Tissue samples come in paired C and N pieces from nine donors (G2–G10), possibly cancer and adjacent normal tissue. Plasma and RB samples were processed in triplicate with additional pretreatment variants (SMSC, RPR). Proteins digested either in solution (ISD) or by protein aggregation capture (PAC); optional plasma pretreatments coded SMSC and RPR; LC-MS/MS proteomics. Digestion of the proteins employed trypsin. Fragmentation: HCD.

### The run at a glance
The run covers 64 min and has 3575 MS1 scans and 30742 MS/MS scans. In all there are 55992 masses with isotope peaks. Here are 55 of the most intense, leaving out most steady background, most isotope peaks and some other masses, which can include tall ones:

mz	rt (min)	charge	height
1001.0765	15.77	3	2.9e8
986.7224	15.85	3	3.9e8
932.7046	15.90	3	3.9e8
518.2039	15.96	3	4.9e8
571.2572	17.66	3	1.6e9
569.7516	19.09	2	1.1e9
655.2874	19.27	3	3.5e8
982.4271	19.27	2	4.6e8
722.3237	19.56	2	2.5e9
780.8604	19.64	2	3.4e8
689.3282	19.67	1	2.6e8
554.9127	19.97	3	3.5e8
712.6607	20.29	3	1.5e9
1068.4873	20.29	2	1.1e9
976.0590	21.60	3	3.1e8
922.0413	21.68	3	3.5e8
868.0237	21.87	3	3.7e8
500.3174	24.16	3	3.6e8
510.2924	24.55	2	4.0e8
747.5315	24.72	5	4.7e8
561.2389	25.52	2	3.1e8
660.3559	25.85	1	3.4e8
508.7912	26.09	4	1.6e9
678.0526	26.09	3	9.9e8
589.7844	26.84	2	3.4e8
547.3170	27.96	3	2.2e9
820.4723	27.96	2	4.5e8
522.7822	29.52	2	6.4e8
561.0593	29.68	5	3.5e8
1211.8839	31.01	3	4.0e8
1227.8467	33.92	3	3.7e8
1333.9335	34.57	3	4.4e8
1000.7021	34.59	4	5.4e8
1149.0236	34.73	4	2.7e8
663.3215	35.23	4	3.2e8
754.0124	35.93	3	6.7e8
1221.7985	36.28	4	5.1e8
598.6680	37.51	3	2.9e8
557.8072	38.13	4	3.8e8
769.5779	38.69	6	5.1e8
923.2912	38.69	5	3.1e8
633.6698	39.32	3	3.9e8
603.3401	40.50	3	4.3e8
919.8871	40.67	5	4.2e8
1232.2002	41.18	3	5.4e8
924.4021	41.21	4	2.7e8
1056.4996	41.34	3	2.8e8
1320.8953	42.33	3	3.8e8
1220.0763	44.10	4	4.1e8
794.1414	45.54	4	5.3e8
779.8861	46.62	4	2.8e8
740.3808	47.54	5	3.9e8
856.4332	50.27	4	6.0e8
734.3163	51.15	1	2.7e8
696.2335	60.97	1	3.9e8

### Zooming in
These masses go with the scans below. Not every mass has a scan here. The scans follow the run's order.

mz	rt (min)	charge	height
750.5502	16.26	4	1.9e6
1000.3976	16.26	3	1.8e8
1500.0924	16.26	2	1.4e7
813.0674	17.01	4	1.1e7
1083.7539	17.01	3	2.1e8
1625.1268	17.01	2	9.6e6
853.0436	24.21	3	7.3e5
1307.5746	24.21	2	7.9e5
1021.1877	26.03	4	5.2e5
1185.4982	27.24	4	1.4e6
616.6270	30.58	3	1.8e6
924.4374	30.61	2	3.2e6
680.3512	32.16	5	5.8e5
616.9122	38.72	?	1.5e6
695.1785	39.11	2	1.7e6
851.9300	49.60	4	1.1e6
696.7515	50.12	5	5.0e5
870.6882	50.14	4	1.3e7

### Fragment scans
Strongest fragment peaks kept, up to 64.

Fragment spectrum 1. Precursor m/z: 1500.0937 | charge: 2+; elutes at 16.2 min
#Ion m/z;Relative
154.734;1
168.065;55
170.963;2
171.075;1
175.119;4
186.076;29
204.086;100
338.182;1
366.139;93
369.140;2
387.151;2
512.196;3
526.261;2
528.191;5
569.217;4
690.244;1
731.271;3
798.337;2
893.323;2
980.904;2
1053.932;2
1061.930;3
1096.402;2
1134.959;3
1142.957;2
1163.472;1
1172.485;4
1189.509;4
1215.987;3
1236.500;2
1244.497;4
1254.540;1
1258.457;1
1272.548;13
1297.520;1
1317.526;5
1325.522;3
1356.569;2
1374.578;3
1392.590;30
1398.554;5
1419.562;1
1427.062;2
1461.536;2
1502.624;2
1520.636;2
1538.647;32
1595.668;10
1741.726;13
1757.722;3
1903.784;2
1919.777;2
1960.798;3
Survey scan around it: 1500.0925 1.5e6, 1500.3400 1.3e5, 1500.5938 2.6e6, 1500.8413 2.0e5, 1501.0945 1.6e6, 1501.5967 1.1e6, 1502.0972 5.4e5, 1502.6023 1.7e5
What each peak is: 168.065 [oxonium HexNAc-2H2O]; 175.119 [y_1]; 186.076 [oxonium HexNAc-H2O]; 204.086 [oxonium HexNAc]; 338.182 [y_2]; 366.139 [oxonium HexHexNAc]; 369.140 [b_3-H2O]; 387.151 [b_3]; 512.196 [oxonium HexHexNAcFuc]; 526.261 [y_4]; 528.191 [oxonium Hex2HexNAc]; 798.337 [Y2^2]; 1189.509 [Y0]; 1392.590 [Y1]; 1538.647 [Y1+Fuc]; 1595.668 [Y2]; 1741.726 [Y2+Fuc]; 1757.722 [Y3]; 1919.777 [Y4]
Peptide candidates: {"EEQYN(+1809.67)STYR": "90%"}

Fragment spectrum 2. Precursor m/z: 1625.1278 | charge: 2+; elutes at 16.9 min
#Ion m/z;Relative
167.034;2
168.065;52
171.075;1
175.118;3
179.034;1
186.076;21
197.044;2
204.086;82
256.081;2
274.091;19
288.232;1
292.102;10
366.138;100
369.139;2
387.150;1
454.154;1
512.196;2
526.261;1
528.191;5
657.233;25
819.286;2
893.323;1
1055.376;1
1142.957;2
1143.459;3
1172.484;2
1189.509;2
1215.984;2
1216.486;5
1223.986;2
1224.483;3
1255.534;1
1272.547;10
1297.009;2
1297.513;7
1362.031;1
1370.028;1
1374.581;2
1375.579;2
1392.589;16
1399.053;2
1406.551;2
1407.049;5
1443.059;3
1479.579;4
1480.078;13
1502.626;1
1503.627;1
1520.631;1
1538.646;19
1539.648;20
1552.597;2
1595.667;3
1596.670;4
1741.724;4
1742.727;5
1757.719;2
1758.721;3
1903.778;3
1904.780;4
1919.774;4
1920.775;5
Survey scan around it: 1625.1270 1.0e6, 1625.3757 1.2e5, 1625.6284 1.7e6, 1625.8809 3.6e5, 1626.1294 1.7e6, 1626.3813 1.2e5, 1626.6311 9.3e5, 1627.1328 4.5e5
What each peak is: 168.065 [oxonium HexNAc-2H2O]; 175.118 [y_1]; 186.076 [oxonium HexNAc-H2O]; 204.086 [oxonium HexNAc]; 274.091 [oxonium NeuAc-H2O]; 292.102 [oxonium NeuAc]; 366.138 [oxonium HexHexNAc]; 369.139 [b_3-H2O]; 387.150 [b_3]; 512.196 [oxonium HexHexNAcFuc]; 526.261 [y_4]; 528.191 [oxonium Hex2HexNAc]; 657.233 [oxonium HexHexNAcNeuAc]; 1189.509 [Y0]; 1392.589 [Y1]; 1538.646 [Y1+Fuc]; 1539.648 [Y1+Fuc isotope]; 1595.667 [Y2]; 1596.670 [Y2 isotope]; 1741.724 [Y2+Fuc]; 1742.727 [Y2+Fuc isotope]; 1757.719 [Y3]; 1758.721 [Y3 isotope]; 1919.774 [Y4]; 1920.775 [Y4 isotope]
Peptide candidates: {"EEQYN(+2059.73)STYR": "90%"}

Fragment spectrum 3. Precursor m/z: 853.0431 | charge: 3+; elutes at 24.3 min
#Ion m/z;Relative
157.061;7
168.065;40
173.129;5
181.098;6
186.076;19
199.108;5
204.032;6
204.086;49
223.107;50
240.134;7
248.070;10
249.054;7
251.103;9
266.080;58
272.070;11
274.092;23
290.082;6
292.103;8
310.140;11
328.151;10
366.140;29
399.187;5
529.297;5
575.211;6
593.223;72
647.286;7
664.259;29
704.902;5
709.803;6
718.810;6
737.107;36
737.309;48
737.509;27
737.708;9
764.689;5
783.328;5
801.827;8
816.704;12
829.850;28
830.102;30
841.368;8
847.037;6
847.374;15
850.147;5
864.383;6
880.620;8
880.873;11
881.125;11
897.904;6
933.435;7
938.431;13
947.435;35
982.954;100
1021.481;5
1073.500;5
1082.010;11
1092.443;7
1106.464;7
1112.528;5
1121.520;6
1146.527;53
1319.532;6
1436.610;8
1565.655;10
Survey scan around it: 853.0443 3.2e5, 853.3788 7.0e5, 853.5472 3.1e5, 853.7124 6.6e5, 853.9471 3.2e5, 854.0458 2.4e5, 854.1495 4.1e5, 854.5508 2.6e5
What each peak is: 181.098 [internal PT-H2O]; 199.108 [internal PT]; 223.107 [a_2]; 248.070 [y_2-H2O]; 251.103 [b_2]; 266.080 [y_2]; 272.070 [internal EC(+57.02)-H2O]; 290.082 [internal EC(+57.02)]; 310.140 [a_3]; 328.151 [internal PTE]; 399.187 [internal APTE]; 575.211 [y_5-H2O]; 593.223 [y_5]; 664.259 [y_6]; 709.803 [b_13-H2O^2]; 718.810 [b_13^2]; 783.328 [b_14^2]; 847.037 [precursor-H2O^3]; 847.374 [b_15^2]; 864.383 [y_8]; 897.904 [b_16^2]; 938.431 [b_17-H2O^2]; 947.435 [b_17^2]; 982.954 [b_18^2]; 1021.481 [y_19-H2O^2]; 1073.500 [b_20-NH3^2]; 1082.010 [b_20^2]; 1092.443 [b_9]; 1121.520 [y_10]; 1146.527 [b_21^2]; 1319.532 [b_12-H2O]; 1436.610 [b_13]; 1565.655 [b_14]
Peptide candidates: {"SYSC(+57.02)QVTHEGSTVEKTVAPTEC(+57.02)S": "90%"}

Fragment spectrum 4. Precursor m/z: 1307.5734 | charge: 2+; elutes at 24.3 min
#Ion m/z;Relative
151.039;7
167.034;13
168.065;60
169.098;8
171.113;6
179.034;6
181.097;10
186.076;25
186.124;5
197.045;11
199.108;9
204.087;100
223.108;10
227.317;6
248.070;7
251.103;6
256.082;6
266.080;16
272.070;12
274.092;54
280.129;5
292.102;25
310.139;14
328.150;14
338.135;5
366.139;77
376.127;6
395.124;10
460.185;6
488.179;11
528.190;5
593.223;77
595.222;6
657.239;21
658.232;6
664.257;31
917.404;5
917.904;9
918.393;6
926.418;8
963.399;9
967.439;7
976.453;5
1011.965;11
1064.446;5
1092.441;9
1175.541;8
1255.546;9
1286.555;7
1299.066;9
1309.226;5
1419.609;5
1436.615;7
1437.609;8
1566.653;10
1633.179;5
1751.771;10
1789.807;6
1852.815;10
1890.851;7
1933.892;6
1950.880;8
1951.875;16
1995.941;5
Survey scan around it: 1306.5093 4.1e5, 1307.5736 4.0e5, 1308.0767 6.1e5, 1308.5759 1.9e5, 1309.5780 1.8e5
What each peak is: 223.108 [a_2]; 248.070 [y_2-H2O]; 251.103 [b_2]; 266.080 [y_2]; 310.139 [a_3]; 328.150 [internal PTE]; 338.135 [b_3]; 376.127 [internal SC(+57.02)Q]; 395.124 [y_3]; 488.179 [internal PTEC(+57.02)]; 593.223 [y_5]; 664.257 [y_6]; 917.404 [b_16-H2O^2]; 917.904 [b_16-NH3^2]; 926.418 [b_16^2]; 963.399 [b_8]; 967.439 [b_17-NH3^2]; 1064.446 [a_9]; 1092.441 [b_9]; 1255.546 [y_22-NH3^2]; 1299.066 [precursor-NH3^2]; 1436.615 [b_13]; 1437.609 [b_13 isotope]; 1950.880 [b_17]; 1951.875 [b_17 isotope]
Peptide candidates: {"SYSC(+57.02)QVTHEGSTVEK(+57.02)TVAPTEC(+57.02)S": "25%", "SYSC(+57.02)QVTHEGSTVE(+57.02)KTVAPTEC(+57.02)S": "15%"}
Too few site-determining ions to place the modification firmly.

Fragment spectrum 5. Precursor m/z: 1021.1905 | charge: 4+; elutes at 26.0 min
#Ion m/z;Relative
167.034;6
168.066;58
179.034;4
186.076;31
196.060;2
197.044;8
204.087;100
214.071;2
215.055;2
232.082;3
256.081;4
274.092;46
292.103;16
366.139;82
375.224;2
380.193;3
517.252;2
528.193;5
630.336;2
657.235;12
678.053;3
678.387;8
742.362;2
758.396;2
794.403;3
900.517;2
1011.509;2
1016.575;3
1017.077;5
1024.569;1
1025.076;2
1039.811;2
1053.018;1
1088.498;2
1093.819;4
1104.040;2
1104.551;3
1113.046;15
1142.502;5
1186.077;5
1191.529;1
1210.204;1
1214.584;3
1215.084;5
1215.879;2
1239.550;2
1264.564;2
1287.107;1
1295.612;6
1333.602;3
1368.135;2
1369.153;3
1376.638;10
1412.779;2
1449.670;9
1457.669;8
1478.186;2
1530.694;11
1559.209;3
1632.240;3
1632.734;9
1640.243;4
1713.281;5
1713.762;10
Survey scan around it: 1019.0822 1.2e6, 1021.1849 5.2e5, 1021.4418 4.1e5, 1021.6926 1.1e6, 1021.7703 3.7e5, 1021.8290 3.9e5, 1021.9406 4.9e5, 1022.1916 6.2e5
What each peak is: 168.066 [oxonium HexNAc-2H2O]; 186.076 [oxonium HexNAc-H2O]; 204.087 [oxonium HexNAc]; 274.092 [oxonium NeuAc-H2O]; 292.103 [oxonium NeuAc]; 366.139 [oxonium HexHexNAc]; 375.224 [y_3]; 380.193 [b_3]; 517.252 [b_4]; 528.193 [oxonium Hex2HexNAc]; 630.336 [b_5]; 657.235 [oxonium HexHexNAcNeuAc]; 758.396 [b_6]; 794.403 [y_7]; 1011.509 [Y0^2]; 1113.046 [Y1^2]; 1186.077 [Y1+Fuc^2]; 1214.584 [Y2^2]; 1215.084 [Y2^2 isotope]; 1295.612 [Y3^2]; 1376.638 [Y4^2]; 1457.669 [Y5^2]
Peptide candidates: {"ELHHLQEQN(+2059.73)VSNAFLDK": "90%"}

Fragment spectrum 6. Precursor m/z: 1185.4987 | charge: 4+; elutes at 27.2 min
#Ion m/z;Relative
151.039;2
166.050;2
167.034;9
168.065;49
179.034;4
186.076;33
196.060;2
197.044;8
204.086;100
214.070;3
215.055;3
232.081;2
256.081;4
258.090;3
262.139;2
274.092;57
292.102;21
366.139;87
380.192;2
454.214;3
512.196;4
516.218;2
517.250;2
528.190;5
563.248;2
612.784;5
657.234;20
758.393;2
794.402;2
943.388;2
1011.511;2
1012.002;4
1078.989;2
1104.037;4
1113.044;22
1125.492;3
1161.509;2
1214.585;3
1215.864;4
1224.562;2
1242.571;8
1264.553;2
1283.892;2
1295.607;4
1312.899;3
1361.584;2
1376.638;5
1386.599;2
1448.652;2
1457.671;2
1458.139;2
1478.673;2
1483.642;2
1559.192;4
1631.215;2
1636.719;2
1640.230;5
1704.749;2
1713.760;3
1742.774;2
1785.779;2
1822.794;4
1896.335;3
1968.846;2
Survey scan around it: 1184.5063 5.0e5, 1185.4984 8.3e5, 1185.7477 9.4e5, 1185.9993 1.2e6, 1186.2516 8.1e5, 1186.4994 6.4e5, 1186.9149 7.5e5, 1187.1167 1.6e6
What each peak is: 168.065 [oxonium HexNAc-2H2O]; 186.076 [oxonium HexNAc-H2O]; 204.086 [oxonium HexNAc]; 262.139 [y_2]; 274.092 [oxonium NeuAc-H2O]; 292.102 [oxonium NeuAc]; 366.139 [oxonium HexHexNAc]; 380.192 [b_3]; 512.196 [oxonium HexHexNAcFuc]; 517.250 [b_4]; 528.190 [oxonium Hex2HexNAc]; 657.234 [oxonium HexHexNAcNeuAc]; 758.393 [b_6]; 794.402 [y_7]; 1011.511 [Y0^2]; 1113.044 [Y1^2]; 1214.585 [Y2^2]; 1295.607 [Y3^2]; 1376.638 [Y4^2]; 1457.671 [Y5^2]
Peptide candidates: {"ELHHLQEQN(+2715.96)VSNAFLDK picked at isotope +1": "90%"}

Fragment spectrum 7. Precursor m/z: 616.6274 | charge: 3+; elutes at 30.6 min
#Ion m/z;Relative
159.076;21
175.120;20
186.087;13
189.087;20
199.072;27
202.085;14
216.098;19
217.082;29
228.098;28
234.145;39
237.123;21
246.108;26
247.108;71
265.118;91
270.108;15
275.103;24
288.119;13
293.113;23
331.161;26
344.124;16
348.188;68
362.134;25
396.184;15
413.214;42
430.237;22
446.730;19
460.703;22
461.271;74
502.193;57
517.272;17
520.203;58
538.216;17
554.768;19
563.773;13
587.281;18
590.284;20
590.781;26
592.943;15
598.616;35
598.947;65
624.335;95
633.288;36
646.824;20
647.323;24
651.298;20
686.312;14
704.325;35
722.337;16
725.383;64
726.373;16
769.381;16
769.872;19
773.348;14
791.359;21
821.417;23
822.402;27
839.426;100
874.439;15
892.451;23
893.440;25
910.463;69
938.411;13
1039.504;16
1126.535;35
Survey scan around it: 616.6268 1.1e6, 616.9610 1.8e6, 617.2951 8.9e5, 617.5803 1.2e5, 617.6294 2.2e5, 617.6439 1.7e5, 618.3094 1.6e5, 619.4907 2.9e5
What each peak is: 159.076 [internal GT]; 186.087 [internal AN]; 189.087 [internal SE-CO]; 199.072 [internal SE-H2O]; 216.098 [internal NT]; 217.082 [internal SE]; 228.098 [internal SGT-H2O]; 234.145 [y_2]; 246.108 [internal SGT]; 265.118 [a_2]; 270.108 [internal ASE-H2O]; 275.103 [b_2-H2O]; 288.119 [internal ASE]; 293.113 [b_2]; 331.161 [y_3-NH3]; 348.188 [y_3]; 362.134 [b_3-H2O]; 446.730 [y_8-H2O^2]; 461.271 [y_4]; 520.203 [b_5-H2O]; 538.216 [b_5]; 554.768 [y_10-H2O^2]; 563.773 [y_10^2]; 590.284 [y_11-H2O^2]; 590.781 [y_11-NH3^2]; 624.335 [y_5]; 633.288 [b_6-H2O]; 646.824 [y_12-H2O^2]; 647.323 [y_12-NH3^2]; 651.298 [b_6]; 704.325 [b_7-H2O]; 722.337 [b_7]; 725.383 [y_6]; 769.381 [y_15-H2O^2]; 769.872 [y_15-NH3^2]; 791.359 [b_8-H2O]; 821.417 [y_7-H2O]; 822.402 [y_7-NH3]; 839.426 [y_7]; 892.451 [y_8-H2O]; 893.440 [y_8-NH3]; 910.463 [y_8]; 938.411 [b_9]; 1039.504 [y_9]; 1126.535 [y_10]
Peptide candidates: {"EYSGTIASEANTYLNSK": "99%"}

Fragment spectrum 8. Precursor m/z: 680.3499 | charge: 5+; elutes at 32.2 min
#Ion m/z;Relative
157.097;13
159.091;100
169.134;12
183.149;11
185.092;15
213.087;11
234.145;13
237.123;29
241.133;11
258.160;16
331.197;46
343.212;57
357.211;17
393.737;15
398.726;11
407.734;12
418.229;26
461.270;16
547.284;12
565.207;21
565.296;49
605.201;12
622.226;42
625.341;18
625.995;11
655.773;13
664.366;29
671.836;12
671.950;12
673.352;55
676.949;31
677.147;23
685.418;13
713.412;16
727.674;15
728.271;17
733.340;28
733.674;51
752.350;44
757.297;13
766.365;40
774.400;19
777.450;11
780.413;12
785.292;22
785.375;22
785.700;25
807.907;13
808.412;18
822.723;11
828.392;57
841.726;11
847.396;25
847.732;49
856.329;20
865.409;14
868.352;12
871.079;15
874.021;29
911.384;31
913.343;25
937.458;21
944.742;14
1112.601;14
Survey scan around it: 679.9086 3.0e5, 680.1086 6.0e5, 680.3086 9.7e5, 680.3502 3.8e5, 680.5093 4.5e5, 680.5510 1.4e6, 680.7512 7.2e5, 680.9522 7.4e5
What each peak is: 357.211 [b_6^2]; 398.726 [b_7-H2O^2]; 407.734 [b_7^2]; 461.270 [y_4]; 673.352 [y_6]; 676.949 [precursor-NH3^5]; 677.147 [precursor-NH3^5 isotope]; 685.418 [a_6]; 713.412 [b_6]; 774.400 [y_7]; 807.907 [y_14^2]; 808.412 [y_14^2 isotope]; 937.458 [y_8]
Peptide candidates: {"SKRMPITYDNGFLFIHTDKPVYTPDQSVK": "90%"}

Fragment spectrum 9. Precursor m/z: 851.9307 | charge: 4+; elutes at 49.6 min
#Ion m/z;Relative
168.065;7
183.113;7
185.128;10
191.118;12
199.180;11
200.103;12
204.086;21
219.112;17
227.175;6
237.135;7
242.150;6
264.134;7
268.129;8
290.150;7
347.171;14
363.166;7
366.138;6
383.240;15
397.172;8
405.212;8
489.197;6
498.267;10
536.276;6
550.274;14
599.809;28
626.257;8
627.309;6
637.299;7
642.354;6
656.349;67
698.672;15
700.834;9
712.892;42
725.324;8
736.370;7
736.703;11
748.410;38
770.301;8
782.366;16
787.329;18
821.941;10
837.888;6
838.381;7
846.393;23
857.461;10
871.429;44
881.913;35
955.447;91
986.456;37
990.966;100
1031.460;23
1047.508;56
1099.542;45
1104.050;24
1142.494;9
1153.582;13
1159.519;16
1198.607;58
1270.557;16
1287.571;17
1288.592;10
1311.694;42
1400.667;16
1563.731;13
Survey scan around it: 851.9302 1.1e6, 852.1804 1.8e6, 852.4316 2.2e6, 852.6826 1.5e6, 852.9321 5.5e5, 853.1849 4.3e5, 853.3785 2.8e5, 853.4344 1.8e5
What each peak is: 183.113 [a_2]; 185.128 [internal AL]; 191.118 [internal AF-CO]; 199.180 [internal LI-CO]; 200.103 [internal AQ]; 219.112 [internal AF]; 227.175 [internal LI]; 237.135 [internal HV]; 242.150 [internal LQ]; 268.129 [b_3]; 290.150 [internal AFA]; 347.171 [internal FAQ]; 363.166 [internal AQY]; 383.240 [y_3]; 397.172 [b_4]; 405.212 [internal QYL]; 489.197 [internal PFED]; 498.267 [y_4]; 550.274 [b_10^2]; 599.809 [b_11^2]; 626.257 [internal PFEDH]; 627.309 [y_5]; 637.299 [y_15^3]; 656.349 [b_12^2]; 698.672 [y_17^3]; 700.834 [y_11^2]; 712.892 [b_13^2]; 725.324 [internal PFEDHV]; 736.370 [y_18^3]; 736.703 [y_18^3 isotope]; 748.410 [b_14^2]; 770.301 [b_7-NH3]; 782.366 [y_12^2]; 787.329 [b_7]; 821.941 [b_15^2]; 837.888 [y_13-NH3^2]; 846.393 [y_13^2]; 857.461 [b_16^2]; 871.429 [y_7]; 881.913 [y_14^2]; 955.447 [y_15^2]; 986.456 [b_9]; 990.966 [y_16^2]; 1031.460 [y_8]; 1047.508 [y_17^2]; 1099.542 [b_10]; 1104.050 [y_18^2]; 1142.494 [y_9-NH3]; 1153.582 [y_19^2]; 1159.519 [y_9]; 1198.607 [b_11]; 1270.557 [y_10-NH3]; 1287.571 [y_10]; 1311.694 [b_12]; 1400.667 [y_11]; 1563.731 [y_12]
Peptide candidates: {"D(-18.01)LGEENFKALVLIAFAQYLQQC(+57.02)PFEDHVK": "85%"}

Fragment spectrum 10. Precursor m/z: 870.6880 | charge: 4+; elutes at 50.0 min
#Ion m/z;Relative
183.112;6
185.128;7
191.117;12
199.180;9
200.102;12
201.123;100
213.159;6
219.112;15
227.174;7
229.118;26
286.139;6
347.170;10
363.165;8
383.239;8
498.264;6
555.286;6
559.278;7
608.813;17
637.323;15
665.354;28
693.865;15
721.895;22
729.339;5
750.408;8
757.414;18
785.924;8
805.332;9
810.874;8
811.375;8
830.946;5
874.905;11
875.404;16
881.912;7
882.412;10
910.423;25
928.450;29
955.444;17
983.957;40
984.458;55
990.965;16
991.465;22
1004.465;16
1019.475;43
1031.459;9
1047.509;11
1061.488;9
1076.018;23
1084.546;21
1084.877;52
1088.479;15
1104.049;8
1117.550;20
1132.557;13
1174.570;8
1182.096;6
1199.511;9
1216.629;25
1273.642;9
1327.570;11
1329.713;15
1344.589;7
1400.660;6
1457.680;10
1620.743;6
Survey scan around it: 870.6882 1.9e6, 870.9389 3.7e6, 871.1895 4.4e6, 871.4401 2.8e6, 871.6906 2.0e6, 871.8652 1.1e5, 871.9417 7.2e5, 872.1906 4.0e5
What each peak is: 185.128 [internal AL]; 191.117 [internal AF-CO]; 199.180 [internal LI-CO]; 200.102 [internal AQ]; 201.123 [a_2]; 213.159 [internal LV]; 219.112 [internal AF]; 227.174 [internal LI]; 229.118 [b_2]; 286.139 [b_3]; 347.170 [internal FAQ]; 363.165 [internal AQY]; 383.239 [y_3]; 498.264 [y_4]; 559.278 [b_10^2]; 608.813 [b_11^2]; 665.354 [b_12^2]; 721.895 [b_13^2]; 729.339 [y_11^2]; 757.414 [b_14^2]; 805.332 [b_7]; 810.874 [y_12^2]; 811.375 [y_12^2 isotope]; 830.946 [b_15^2]; 874.905 [y_13^2]; 875.404 [y_13^2 isotope]; 910.423 [y_14^2]; 928.450 [y_7]; 983.957 [y_15^2]; 984.458 [y_15^2 isotope]; 1004.465 [b_9]; 1019.475 [y_16^2]; 1076.018 [y_17^2]; 1084.546 [y_27^3]; 1084.877 [y_27^3 isotope]; 1088.479 [y_8]; 1117.550 [b_10]; 1132.557 [y_18^2]; 1182.096 [y_19^2]; 1199.511 [y_9-NH3]; 1327.570 [y_10-NH3]; 1329.713 [b_12]; 1344.589 [y_10]; 1457.680 [y_11]; 1620.743 [y_12]
Peptide candidates: {"DLGEENFKALVLIAFAQYLQQC(+57.02)PFE(+57.02)DHVK": "40%", "DLGEENFKALVLIAFAQYLQQC(+57.02)PFED(+57.02)HVK": "20%", "DLGEENFKALVLIAFAQYLQQC(+57.02)PFEDH(+57.02)VK": "10%"}
Too few site-determining ions to place the modification firmly.

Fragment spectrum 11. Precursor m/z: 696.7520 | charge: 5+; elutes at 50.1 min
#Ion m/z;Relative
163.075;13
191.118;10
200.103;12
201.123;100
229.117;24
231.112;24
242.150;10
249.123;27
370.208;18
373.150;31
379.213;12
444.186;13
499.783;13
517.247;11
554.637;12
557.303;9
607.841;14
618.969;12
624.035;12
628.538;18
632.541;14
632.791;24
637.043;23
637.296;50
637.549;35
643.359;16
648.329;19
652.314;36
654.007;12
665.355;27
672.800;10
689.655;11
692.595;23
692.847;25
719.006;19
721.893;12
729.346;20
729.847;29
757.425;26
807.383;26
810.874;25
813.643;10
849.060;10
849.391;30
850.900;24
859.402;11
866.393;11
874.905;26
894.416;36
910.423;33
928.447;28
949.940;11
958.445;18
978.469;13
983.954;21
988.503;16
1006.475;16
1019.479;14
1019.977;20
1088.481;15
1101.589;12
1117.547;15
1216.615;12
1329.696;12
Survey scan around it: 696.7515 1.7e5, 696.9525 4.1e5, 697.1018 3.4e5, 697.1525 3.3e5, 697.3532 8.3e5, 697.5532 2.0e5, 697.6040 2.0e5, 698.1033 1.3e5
What each peak is: 201.123 [a_2]; 229.117 [b_2]; 370.208 [internal LQQ]; 665.355 [b_12^2]; 672.800 [y_10^2]; 721.893 [b_13^2]; 729.346 [y_11^2]; 729.847 [y_11^2 isotope]; 810.874 [y_12^2]; 866.393 [y_13-NH3^2]; 874.905 [y_13^2]; 910.423 [y_14^2]; 928.447 [y_7]; 983.954 [y_15^2]; 1019.479 [y_16^2]; 1019.977 [y_16^2 isotope]; 1088.481 [y_8]; 1117.547 [b_10]; 1216.615 [b_11]; 1329.696 [b_12]
Peptide candidates: {"DLGEENFKALVLIAFAQYLQQC(+57.02)PFEDH(+57.02)VK": "25%", "DLGEENFKALVLIAFAQYLQQC(+57.02)PFE(+57.02)DHVK": "10%"}
Too few site-determining ions to place the modification firmly.

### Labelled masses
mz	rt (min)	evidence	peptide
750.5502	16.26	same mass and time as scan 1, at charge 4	EEQYN(+1809.67)STYR
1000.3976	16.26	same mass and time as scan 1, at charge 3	EEQYN(+1809.67)STYR
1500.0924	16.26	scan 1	EEQYN(+1809.67)STYR
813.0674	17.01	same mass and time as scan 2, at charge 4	EEQYN(+2059.73)STYR
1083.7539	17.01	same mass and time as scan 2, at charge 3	EEQYN(+2059.73)STYR
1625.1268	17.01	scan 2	EEQYN(+2059.73)STYR
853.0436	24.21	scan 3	SYSC(+57.02)QVTHEGSTVEKTVAPTEC(+57.02)S
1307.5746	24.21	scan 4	SYSC(+57.02)QVTHEGSTVEK(+57.02)TVAPTEC(+57.02)S (only a guess)
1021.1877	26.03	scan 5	ELHHLQEQN(+2059.73)VSNAFLDK
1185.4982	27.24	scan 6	ELHHLQEQN(+2715.96)VSNAFLDK picked at isotope +1
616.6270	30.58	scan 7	EYSGTIASEANTYLNSK
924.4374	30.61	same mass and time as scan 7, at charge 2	EYSGTIASEANTYLNSK
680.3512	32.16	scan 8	SKRMPITYDNGFLFIHTDKPVYTPDQSVK
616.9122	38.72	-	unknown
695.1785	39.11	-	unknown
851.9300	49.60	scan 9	D(-18.01)LGEENFKALVLIAFAQYLQQC(+57.02)PFEDHVK
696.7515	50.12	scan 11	DLGEENFKALVLIAFAQYLQQC(+57.02)PFEDH(+57.02)VK (only a guess)
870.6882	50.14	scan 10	DLGEENFKALVLIAFAQYLQQC(+57.02)PFE(+57.02)DHVK (only a guess)